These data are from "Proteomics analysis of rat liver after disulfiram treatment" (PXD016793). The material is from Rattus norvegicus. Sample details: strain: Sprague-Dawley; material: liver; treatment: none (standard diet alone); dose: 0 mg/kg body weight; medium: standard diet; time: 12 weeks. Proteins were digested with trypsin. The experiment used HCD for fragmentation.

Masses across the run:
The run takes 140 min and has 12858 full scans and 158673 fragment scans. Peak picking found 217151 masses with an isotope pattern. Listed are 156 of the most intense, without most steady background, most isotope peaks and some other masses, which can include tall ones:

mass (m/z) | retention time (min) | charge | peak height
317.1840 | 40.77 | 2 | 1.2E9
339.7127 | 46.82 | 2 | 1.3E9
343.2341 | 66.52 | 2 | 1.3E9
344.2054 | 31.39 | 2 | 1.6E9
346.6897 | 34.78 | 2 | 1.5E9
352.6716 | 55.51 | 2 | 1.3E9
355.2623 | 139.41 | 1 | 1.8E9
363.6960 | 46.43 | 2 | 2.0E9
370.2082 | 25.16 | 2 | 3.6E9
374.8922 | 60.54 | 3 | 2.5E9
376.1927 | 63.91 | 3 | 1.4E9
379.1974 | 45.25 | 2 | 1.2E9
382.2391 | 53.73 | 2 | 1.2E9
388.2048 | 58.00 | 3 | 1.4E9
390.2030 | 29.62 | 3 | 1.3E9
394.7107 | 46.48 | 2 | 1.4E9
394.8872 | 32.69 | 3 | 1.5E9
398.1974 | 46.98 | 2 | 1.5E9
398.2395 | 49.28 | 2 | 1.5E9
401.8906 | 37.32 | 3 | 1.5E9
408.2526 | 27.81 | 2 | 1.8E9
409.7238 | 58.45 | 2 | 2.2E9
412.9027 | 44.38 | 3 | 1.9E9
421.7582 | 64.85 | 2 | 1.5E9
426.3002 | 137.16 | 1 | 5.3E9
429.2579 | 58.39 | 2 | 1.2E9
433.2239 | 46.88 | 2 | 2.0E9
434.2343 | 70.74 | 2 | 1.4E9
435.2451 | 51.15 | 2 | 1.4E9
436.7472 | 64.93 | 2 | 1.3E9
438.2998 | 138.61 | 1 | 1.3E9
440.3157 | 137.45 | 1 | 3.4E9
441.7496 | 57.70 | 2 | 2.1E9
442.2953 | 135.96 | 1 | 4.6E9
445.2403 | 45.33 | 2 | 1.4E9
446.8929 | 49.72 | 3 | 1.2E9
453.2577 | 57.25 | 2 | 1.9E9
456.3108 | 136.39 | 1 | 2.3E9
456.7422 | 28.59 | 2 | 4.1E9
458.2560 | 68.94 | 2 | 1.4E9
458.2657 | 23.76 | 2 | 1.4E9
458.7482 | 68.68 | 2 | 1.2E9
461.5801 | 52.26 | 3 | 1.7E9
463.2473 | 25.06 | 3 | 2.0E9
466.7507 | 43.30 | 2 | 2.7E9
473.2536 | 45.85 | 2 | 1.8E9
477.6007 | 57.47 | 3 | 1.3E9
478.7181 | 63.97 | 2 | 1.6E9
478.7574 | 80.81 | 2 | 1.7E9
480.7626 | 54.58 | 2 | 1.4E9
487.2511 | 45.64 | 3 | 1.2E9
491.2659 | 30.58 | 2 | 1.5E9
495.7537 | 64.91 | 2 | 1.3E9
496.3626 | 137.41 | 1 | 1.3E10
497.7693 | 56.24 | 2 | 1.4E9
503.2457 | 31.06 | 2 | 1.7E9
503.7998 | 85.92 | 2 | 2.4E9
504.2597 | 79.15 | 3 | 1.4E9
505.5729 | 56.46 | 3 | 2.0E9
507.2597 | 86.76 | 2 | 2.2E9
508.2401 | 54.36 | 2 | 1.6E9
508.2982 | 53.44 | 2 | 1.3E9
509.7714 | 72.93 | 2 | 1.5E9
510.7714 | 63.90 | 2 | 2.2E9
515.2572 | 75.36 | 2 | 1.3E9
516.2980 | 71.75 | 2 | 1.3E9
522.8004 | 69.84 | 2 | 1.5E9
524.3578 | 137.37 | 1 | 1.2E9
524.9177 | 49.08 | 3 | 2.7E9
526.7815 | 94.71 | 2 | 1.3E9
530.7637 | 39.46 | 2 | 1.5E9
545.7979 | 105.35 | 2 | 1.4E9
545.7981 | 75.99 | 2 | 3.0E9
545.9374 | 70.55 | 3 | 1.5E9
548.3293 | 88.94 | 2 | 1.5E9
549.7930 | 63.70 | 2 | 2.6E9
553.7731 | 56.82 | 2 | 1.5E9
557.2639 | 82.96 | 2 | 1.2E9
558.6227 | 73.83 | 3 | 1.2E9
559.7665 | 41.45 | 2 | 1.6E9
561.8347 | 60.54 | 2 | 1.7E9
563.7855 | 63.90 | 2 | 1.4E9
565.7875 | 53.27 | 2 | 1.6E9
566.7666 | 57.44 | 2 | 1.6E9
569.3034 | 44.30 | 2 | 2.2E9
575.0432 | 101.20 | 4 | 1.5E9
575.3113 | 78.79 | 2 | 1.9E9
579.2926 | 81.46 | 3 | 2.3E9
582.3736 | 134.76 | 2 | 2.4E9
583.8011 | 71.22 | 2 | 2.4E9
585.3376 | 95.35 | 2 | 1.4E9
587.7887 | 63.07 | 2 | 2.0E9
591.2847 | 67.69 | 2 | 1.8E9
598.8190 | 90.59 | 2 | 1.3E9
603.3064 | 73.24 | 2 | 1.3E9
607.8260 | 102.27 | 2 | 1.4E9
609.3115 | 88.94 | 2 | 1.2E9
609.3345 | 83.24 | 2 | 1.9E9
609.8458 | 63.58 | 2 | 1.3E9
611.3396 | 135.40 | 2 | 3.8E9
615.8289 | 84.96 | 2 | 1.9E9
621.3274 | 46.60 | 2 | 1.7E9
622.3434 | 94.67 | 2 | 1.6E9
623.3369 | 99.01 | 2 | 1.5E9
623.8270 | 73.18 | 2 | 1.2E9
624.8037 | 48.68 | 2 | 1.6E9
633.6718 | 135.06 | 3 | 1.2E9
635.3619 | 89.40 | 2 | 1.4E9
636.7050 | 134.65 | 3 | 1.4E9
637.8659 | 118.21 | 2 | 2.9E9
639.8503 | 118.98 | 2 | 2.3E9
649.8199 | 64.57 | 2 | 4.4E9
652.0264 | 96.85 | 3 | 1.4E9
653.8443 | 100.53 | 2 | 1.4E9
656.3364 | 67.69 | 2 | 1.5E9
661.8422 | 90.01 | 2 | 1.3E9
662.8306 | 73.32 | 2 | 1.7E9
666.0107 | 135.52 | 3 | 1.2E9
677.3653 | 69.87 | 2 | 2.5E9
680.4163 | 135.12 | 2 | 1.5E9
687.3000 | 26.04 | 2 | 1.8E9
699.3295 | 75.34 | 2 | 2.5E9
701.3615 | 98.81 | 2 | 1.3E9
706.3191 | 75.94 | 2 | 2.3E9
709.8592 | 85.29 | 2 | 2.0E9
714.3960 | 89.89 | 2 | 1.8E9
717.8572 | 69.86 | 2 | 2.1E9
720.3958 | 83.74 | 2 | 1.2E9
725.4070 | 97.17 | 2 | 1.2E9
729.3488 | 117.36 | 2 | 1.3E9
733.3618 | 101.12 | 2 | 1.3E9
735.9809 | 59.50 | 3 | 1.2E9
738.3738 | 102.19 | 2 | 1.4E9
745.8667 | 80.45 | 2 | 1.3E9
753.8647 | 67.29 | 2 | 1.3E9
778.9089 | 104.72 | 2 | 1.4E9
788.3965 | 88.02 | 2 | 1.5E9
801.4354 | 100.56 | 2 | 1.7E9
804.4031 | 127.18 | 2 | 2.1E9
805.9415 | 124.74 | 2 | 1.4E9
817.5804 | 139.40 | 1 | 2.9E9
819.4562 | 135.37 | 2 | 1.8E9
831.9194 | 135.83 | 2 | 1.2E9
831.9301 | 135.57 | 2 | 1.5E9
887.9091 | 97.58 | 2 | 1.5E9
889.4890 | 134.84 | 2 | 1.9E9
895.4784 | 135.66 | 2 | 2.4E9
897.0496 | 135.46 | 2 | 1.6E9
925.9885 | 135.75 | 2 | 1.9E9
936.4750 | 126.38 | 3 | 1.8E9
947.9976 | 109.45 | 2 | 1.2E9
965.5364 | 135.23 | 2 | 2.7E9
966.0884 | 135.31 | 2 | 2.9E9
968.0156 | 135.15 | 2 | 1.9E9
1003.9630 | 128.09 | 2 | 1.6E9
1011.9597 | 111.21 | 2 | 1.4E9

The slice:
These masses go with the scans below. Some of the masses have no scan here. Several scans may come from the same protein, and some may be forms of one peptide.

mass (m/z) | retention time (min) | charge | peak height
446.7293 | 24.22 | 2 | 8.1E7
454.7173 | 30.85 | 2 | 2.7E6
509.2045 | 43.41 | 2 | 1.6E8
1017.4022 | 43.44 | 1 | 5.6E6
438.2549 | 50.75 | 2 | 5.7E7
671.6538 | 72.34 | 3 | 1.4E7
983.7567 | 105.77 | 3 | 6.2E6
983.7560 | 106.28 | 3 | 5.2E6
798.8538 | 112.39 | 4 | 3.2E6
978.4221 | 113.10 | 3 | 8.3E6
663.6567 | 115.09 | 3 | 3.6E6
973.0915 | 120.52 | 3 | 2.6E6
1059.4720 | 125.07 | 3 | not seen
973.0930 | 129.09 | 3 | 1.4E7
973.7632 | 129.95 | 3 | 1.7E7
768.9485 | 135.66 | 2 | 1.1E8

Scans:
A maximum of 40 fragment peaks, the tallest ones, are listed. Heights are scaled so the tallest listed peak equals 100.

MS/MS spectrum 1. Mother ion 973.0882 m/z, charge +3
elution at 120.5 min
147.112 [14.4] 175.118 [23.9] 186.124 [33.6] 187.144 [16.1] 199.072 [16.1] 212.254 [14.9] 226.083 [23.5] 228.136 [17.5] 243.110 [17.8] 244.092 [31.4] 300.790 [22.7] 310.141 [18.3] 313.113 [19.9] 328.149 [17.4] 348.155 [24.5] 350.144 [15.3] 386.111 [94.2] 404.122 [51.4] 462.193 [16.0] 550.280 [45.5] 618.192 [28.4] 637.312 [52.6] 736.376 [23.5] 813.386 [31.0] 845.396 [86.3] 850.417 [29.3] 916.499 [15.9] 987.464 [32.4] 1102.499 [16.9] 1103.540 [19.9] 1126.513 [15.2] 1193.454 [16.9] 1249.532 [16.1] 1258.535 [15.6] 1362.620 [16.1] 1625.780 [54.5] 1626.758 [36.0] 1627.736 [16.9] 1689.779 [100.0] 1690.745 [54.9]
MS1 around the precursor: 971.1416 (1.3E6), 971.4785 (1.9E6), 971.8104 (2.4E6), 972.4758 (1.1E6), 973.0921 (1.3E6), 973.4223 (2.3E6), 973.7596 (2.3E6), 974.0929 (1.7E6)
Proposed peptide: ENC(+57.02)MTNYTTIPTEIM(+15.99)DHNVSPFMR
Confidence: 99%
Not ruled out: none
From: Sulfotransferase 1A1 (Sult1a1, P17988)
Labelled peaks:
  175.118 y1
  226.083 b2-H2O
  244.092 b2
  310.141 int(PTE-H2O)
  328.149 int(PTE)
  386.111 b3-H2O
  404.122 b3
  550.280 y4
  618.192 b5-H2O
  637.312 y5
  736.376 y6
  813.386 y14-CH4SO++
  845.396 y14++
  850.417 y7
  987.464 y8
  1102.499 y9
  1249.532 y10
  1362.620 y11
  1689.779 y14

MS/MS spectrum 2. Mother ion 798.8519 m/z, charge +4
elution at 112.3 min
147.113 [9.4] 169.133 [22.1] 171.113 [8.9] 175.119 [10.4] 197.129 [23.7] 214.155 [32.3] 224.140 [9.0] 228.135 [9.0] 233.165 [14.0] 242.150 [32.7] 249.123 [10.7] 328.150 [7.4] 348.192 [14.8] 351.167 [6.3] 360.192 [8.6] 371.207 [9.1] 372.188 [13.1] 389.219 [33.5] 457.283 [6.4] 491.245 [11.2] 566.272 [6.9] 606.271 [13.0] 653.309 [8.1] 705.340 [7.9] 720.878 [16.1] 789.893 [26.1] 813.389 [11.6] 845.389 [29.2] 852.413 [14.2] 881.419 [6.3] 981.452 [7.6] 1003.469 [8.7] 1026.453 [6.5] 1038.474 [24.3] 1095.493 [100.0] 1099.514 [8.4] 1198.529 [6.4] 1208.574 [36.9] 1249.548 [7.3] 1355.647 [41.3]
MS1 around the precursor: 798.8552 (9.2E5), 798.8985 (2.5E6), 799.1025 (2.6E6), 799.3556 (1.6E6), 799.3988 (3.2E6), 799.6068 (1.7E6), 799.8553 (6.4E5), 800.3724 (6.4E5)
Proposed peptide: MKENC(+57.02)M(+15.99)TNYTTIPTEIMDHNVSPFM(+15.99)R
Confidence: 35%
Not ruled out: M(+15.99)KENC(+57.02)MTNYTTIPTEIMDHNVSPFM(+15.99)R 25%
The doubt is over which residue is modified.
From: Sulfotransferase 1A1 (Sult1a1, P17988), if the peptide is right
Labelled peaks, assuming the first:
  175.119 y1
  566.272 y4
  653.309 y5
  813.389 y14-CH4SO++
  845.389 y14++
  1003.469 y8
  1249.548 y10

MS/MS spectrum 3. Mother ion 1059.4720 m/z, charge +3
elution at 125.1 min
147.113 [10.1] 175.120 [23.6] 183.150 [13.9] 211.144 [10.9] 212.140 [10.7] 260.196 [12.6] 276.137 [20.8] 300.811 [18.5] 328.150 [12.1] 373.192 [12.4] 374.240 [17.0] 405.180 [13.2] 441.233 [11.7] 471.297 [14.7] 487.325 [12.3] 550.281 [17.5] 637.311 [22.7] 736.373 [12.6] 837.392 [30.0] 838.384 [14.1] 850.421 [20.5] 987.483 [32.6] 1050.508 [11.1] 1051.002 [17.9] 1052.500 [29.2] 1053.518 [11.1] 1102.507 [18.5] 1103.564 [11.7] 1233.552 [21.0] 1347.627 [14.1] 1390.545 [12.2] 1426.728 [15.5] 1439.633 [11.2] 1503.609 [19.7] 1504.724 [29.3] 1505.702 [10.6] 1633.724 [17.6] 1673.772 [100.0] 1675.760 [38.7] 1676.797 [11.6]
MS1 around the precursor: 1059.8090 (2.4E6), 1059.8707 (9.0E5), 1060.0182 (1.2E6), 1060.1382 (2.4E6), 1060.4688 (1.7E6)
Against scan 1, this peptide measures about 259.15 Da heavier. Recurring here: that scan's y1, y4, y5, y6, y7, y8 and y9.
Proposed peptide: M(+15.99)KENC(+57.02)MTNYTTIPTEIMDHNVSPFMR
Confidence: 85%
Not ruled out: none
From: Sulfotransferase 1A1 (Sult1a1, P17988)
Labelled peaks:
  175.120 y1
  183.150 int(IP-CO)
  211.144 int(IP)
  212.140 b2-CH4SO
  276.137 b2
  328.150 int(PTE)
  405.180 b3
  441.233 int(IPTE)
  550.281 y4
  637.311 y5
  736.373 y6
  837.392 y14++
  850.421 y7
  987.483 y8
  1102.507 y9
  1233.552 y10
  1390.545 b11
  1439.633 b12-CH4SO
  1503.609 b12
  1673.772 y14

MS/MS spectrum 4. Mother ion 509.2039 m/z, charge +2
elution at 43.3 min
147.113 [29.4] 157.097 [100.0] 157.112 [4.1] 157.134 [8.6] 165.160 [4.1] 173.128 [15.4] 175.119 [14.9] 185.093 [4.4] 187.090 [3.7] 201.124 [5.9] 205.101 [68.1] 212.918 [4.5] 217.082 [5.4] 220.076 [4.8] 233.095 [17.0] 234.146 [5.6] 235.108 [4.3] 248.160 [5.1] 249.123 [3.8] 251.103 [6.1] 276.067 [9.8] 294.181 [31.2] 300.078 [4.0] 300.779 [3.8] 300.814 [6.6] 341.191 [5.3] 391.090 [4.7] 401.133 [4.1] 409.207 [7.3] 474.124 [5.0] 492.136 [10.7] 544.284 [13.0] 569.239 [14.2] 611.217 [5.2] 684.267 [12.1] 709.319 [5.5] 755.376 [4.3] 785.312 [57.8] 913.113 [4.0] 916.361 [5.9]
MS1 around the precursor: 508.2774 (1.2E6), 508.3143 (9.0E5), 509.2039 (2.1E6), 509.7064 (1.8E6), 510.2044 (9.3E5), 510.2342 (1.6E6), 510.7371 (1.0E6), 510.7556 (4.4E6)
Proposed peptide: TMTDC(+57.02)DFK
Confidence: 99%
Not ruled out: none
From: Sulfotransferase 1A1 (Sult1a1, P17988)
Labelled peaks:
  147.113 y1
  205.101 a2
  217.082 int(TD)
  233.095 b2
  276.067 int(DC(+57.02))
  294.181 y2
  391.090 int(DC(+57.02)D)
  409.207 y3
  492.136 int(TDC(+57.02)D)
  569.239 y4
  684.267 y5
  785.312 y6
  916.361 y7

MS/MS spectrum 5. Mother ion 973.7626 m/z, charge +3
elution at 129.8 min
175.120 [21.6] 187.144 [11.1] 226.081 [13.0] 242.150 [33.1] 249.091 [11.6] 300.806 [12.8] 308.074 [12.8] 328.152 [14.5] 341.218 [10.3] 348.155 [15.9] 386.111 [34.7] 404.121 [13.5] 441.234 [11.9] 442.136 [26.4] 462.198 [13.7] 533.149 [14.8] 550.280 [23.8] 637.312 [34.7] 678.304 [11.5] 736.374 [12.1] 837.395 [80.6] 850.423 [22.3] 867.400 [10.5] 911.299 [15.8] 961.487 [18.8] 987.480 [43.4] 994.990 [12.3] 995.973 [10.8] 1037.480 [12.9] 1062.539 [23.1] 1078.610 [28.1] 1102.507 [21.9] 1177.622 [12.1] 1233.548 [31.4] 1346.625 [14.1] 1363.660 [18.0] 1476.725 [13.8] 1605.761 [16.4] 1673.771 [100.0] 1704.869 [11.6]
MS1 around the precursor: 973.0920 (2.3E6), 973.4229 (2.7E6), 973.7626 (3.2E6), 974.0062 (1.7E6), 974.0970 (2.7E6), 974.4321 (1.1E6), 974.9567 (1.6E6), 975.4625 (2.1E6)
Proposed peptide: ENC(+57.02)M(+15.99)TNYTTIPTEIMDHNVSPFMR as its M+2 isotope
Confidence: 99%
Not ruled out: none
From: Sulfotransferase 1A1 (Sult1a1, P17988)
Labelled peaks:
  175.120 y1
  226.081 b2-H2O
  249.091 int(M(+15.99)T)
  308.074 int(C(+57.02)M(+15.99))
  328.152 int(PTE)
  386.111 b3-H2O
  404.121 b3
  441.234 int(IPTE)
  533.149 b4-H2O
  550.280 y4
  637.312 y5
  736.374 y6
  837.395 y14++
  850.423 y7
  911.299 b7-H2O
  987.480 y8
  994.990 y17++
  1102.507 y9
  1233.548 y10
  1346.625 y11
  1673.771 y14

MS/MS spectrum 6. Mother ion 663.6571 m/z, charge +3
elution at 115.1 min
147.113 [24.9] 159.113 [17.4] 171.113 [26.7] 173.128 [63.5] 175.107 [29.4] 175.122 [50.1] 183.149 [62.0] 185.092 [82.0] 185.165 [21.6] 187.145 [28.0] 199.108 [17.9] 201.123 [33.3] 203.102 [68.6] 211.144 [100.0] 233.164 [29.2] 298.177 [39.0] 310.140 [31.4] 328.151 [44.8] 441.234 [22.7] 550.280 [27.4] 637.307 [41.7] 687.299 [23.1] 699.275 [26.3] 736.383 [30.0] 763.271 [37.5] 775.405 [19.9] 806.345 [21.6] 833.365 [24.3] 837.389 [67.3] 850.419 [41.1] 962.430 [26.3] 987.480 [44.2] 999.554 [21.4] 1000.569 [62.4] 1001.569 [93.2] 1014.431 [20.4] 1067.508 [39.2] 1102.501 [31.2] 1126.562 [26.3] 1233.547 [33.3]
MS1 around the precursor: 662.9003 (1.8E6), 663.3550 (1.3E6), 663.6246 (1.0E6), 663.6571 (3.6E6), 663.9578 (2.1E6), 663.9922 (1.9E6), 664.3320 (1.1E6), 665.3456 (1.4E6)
Against scan 1, this peptide measures about 928.29 Da lighter. Recurring here: that scan's y1, y4, y5, y6, y7, y8 and y9.
Proposed peptide: TTIPTEIMDHNVSPFMR
Confidence: 99%
Not ruled out: none
From: Sulfotransferase 1A1 (Sult1a1, P17988)
Labelled peaks:
  175.107 a2
  175.122 y1
  185.092 b2-H2O
  203.102 b2
  298.177 b3-H2O
  310.140 int(PTE-H2O)
  328.151 int(PTE)
  441.234 int(IPTE)
  550.280 y4
  637.307 y5
  687.299 int(PTEIMD)
  736.383 y6
  837.389 y14++
  850.419 y7
  987.480 y8
  1102.501 y9
  1233.547 y10

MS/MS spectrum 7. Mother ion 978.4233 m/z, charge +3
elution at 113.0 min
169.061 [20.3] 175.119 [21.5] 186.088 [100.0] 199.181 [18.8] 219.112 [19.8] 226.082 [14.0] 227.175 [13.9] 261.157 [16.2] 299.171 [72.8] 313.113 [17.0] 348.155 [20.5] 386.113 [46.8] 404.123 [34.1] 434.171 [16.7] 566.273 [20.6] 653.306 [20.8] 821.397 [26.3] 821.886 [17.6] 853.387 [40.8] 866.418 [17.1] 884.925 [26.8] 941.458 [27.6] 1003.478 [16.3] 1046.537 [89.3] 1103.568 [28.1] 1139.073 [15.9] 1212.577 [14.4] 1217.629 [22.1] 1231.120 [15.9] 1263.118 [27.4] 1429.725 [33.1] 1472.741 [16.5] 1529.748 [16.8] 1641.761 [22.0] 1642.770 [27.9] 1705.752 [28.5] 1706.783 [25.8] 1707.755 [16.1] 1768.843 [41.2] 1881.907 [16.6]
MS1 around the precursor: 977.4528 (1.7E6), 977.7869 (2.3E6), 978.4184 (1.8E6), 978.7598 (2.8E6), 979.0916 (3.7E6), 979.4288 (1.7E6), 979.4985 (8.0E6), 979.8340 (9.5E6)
Relative to scan 1, this peptide measures about 16.01 Da heavier. The peaks in common include scan 1's b3 and y1. Moved by the same mass: that scan's y4 to 566.273, y5 to 653.306, y7 to 866.418, y8 to 1003.478, y14 to 1705.752.
Proposed peptide: ENC(+57.02)MTNYTTIPTEIM(+15.99)DHNVSPFM(+15.99)R
Confidence: 90%
Not ruled out: none
From: Sulfotransferase 1A1 (Sult1a1, P17988)
Labelled peaks:
  175.119 y1
  226.082 b2-H2O
  386.113 b3-H2O
  404.123 b3
  566.273 y4
  653.306 y5
  853.387 y14++
  866.418 y7
  1003.478 y8
  1641.761 y14-CH4SO
  1642.770 y14-CH4SO isotope
  1705.752 y14

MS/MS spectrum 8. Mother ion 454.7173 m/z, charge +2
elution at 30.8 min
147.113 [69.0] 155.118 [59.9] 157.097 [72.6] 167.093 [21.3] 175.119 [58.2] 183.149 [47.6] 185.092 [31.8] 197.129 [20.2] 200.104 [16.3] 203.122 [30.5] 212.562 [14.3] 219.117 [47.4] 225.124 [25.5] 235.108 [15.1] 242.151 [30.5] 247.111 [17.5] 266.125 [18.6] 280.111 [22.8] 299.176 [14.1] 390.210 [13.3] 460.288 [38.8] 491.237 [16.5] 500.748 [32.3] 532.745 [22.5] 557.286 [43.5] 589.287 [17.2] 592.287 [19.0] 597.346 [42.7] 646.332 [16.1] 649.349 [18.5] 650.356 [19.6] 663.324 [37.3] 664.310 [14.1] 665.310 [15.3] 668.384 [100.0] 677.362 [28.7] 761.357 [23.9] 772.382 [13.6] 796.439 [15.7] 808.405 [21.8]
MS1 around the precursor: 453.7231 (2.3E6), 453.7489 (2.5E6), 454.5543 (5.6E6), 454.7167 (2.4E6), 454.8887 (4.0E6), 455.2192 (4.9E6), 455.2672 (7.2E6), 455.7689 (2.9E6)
Proposed peptide: FDAH(+57.02)YAK
Confidence: 35%
Not ruled out: none
From: Sulfotransferase 1A1 (Sult1a1, P17988), if the peptide is right
Labelled peaks:
  147.113 y1
  235.108 a2
  557.286 y4-H2O
  646.332 y5
  761.357 y6

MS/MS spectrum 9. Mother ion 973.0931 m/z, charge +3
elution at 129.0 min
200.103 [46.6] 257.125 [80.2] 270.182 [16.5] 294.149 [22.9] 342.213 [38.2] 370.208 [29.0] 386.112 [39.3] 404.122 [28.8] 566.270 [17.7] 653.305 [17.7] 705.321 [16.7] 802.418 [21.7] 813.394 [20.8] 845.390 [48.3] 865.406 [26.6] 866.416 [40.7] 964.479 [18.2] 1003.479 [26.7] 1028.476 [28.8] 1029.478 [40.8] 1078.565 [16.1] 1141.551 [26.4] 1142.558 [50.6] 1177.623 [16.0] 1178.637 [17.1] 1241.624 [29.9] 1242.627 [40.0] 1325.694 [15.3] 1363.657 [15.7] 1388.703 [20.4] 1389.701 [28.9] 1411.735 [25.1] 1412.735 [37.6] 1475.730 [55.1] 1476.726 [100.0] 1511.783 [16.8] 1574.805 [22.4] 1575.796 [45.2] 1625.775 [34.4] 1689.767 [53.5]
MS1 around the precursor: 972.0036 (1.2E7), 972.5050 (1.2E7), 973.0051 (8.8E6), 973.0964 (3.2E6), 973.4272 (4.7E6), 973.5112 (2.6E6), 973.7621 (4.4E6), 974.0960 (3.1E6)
Same precursor as scan 1, but 8 min later. A modification may sit on another residue here, which would move the fragments between the two sites. Recurring here: that scan's b3, y14 and y14++.
Proposed peptide: ENC(+57.02)MTNYTTIPTEIMDHNVSPFM(+15.99)R
Confidence: 90%
Not ruled out: none
From: Sulfotransferase 1A1 (Sult1a1, P17988)
Labelled peaks:
  386.112 b3-H2O
  404.122 b3
  566.270 y4
  653.305 y5
  802.418 y7-CH4SO
  845.390 y14++
  866.416 y7
  1003.479 y8
  1625.775 y14-CH4SO
  1689.767 y14
Further peaks fit a co-eluting peptide: AQGLVSFVIYSQDQIM(+15.99)K (2+, m/z 972.00): b2 200.103, b3 257.125, y2 294.149, b4 370.208, y7 865.406, y8 1028.476, y9 1141.551

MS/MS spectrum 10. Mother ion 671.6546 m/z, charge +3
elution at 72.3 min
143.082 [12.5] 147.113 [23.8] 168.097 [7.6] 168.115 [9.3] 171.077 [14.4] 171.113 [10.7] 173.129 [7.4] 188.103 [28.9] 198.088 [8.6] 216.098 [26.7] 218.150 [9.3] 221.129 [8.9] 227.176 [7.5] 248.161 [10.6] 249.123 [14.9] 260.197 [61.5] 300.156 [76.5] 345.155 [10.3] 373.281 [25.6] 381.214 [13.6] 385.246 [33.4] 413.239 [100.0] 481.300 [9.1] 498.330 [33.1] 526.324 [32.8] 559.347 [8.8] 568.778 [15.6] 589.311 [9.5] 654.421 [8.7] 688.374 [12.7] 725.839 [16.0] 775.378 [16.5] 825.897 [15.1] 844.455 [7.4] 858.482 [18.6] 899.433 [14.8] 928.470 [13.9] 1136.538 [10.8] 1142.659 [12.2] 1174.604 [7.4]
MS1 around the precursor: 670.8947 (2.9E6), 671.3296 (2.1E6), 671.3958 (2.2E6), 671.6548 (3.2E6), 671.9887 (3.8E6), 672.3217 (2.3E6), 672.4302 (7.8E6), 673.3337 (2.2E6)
Proposed peptide: NTFTVAQN(+0.98)ERFDAHYAK
Confidence: 95%
Not ruled out: none
From: Sulfotransferase 1A1 (Sult1a1, P17988)
Labelled peaks:
  147.113 y1
  188.103 a2
  198.088 b2-H2O
  216.098 b2
  218.150 y2
  345.155 b3-H2O
  381.214 y3
  568.778 y9++
  589.311 y5
  725.839 y12++
  775.378 y13++
  825.897 y14++
  899.433 y15++

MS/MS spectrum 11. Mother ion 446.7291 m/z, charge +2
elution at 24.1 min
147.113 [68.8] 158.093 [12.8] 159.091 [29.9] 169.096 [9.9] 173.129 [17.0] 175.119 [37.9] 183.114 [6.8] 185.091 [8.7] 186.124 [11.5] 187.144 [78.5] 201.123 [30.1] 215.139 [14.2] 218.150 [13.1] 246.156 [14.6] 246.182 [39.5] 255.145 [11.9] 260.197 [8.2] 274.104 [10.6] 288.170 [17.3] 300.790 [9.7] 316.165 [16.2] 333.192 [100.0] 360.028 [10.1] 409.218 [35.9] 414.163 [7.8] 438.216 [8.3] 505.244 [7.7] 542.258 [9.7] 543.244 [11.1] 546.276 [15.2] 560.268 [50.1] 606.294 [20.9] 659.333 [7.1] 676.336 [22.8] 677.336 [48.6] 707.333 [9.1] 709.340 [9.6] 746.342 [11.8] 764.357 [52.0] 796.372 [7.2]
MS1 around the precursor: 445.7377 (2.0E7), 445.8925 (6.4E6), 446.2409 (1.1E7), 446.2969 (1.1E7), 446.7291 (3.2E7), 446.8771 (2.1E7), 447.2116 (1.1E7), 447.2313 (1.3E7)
Proposed peptide: KGTTGDWK
Confidence: 99%
Not ruled out: none
From: Sulfotransferase 1A1 (Sult1a1, P17988)
Labelled peaks:
  147.113 y1
  159.091 imm(W)
  169.096 b2-NH3
  186.124 b2
  274.104 int(TGD)
  316.165 y2-NH3
  333.192 y2
  438.216 prec-NH3++
  505.244 y4
  542.258 b6-H2O
  543.244 b6-NH3
  560.268 b6
  606.294 y5
  707.333 y6
  746.342 b7
  764.357 y7
Further peaks fit a co-eluting peptide: KGNNESYHYAR (3+, m/z 446.88): y1 175.119, y2 246.156, y3 409.218, y4 546.276, y5 709.340, y6 796.372

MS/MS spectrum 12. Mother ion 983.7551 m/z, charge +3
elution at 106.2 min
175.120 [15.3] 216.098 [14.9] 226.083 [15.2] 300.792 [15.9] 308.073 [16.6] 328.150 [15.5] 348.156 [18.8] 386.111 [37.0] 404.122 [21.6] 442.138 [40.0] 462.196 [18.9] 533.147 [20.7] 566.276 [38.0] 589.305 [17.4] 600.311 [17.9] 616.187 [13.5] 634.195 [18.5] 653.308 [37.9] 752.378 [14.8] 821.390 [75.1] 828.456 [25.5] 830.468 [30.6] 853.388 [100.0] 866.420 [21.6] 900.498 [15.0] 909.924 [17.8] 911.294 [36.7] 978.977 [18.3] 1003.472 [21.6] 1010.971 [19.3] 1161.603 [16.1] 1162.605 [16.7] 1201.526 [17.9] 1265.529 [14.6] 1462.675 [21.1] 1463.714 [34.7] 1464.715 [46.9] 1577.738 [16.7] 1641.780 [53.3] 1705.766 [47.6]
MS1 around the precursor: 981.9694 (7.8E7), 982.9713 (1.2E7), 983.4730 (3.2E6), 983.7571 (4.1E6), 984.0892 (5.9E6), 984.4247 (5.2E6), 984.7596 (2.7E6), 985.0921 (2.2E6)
Proposed peptide: ENC(+57.02)M(+15.99)TNYTTIPTEIM(+31.99)DHNVSPFMR
Confidence: 30%
Not ruled out: ENC(+57.02)M(+15.99)TNYTTIPTEIMDHNVSPFM(+31.99)R 10%
The doubt is over which residue is modified.
From: Sulfotransferase 1A1 (Sult1a1, P17988), if the peptide is right
Labelled peaks, assuming the first:
  175.120 y1
  216.098 a2
  226.083 b2-H2O
  328.150 int(PTE)
  386.111 b3-H2O
  404.122 b3
  533.147 b4-H2O
  634.195 b5-H2O
  853.388 y14++
  909.924 y15++
  911.294 b7-H2O
  1010.971 y17++
  1265.529 y10
  1705.766 y14

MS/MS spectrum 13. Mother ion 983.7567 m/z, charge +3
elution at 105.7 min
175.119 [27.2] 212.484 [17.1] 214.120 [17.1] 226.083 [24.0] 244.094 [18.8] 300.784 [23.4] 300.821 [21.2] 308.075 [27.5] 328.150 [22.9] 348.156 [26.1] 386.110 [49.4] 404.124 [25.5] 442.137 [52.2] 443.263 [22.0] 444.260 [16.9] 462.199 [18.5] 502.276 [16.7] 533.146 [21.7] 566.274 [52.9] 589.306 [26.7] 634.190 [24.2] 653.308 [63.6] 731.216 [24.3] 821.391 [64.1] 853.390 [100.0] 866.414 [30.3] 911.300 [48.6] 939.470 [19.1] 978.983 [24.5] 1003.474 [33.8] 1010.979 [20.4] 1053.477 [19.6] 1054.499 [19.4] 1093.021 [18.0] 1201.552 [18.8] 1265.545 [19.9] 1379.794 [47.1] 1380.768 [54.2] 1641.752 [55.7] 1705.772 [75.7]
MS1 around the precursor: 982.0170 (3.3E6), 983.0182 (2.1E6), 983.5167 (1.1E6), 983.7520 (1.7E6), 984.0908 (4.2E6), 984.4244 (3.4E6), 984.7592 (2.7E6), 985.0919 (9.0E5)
Proposed peptide: ENC(+57.02)M(+15.99)TNYTTIPTEIM(+31.99)DHNVSPFMR
Confidence: 30%
Not ruled out: ENC(+57.02)M(+15.99)TNYTTIPTEIMDHNVSPFM(+31.99)R 10%
The doubt is over which residue is modified.
From: Sulfotransferase 1A1 (Sult1a1, P17988), if the peptide is right
Labelled peaks, assuming the first:
  175.119 y1
  226.083 b2-H2O
  244.094 b2
  328.150 int(PTE)
  386.110 b3-H2O
  404.124 b3
  533.146 b4-H2O
  853.390 y14++
  911.300 b7-H2O
  1010.979 y17++
  1265.545 y10
  1705.772 y14

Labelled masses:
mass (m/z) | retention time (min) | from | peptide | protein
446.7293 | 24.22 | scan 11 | KGTTGDWK | Sult1a1
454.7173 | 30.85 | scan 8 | FDAH(+57.02)YAK (only a guess) | Sult1a1, if the peptide is right
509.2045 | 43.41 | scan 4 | TMTDC(+57.02)DFK | Sult1a1
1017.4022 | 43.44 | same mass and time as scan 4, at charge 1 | TMTDC(+57.02)DFK | Sult1a1
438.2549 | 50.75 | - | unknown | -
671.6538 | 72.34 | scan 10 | NTFTVAQN(+0.98)ERFDAHYAK | Sult1a1
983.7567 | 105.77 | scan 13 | ENC(+57.02)M(+15.99)TNYTTIPTEIM(+31.99)DHNVSPFMR (only a guess) | Sult1a1, if the peptide is right
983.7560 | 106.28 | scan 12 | ENC(+57.02)M(+15.99)TNYTTIPTEIM(+31.99)DHNVSPFMR (only a guess) | Sult1a1, if the peptide is right
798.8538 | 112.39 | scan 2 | MKENC(+57.02)M(+15.99)TNYTTIPTEIMDHNVSPFM(+15.99)R (only a guess) | Sult1a1, if the peptide is right
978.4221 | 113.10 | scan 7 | ENC(+57.02)MTNYTTIPTEIM(+15.99)DHNVSPFM(+15.99)R | Sult1a1
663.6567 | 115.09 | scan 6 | TTIPTEIMDHNVSPFMR | Sult1a1
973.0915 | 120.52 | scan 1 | ENC(+57.02)MTNYTTIPTEIM(+15.99)DHNVSPFMR | Sult1a1
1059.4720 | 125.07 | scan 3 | M(+15.99)KENC(+57.02)MTNYTTIPTEIMDHNVSPFMR | Sult1a1
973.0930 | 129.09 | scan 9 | ENC(+57.02)MTNYTTIPTEIMDHNVSPFM(+15.99)R | Sult1a1
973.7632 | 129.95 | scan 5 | ENC(+57.02)M(+15.99)TNYTTIPTEIMDHNVSPFMR as its M+2 isotope | Sult1a1
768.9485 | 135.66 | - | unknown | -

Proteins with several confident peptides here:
- Scans 1, 3, 4, 5, 6, 7, 9, 10 and 11: 6 peptides of Sulfotransferase 1A1 (Sult1a1, P17988). These scans cover residues 228-286 of its 291 residues. Scans 2, 8, 12 and 13 may belong here too.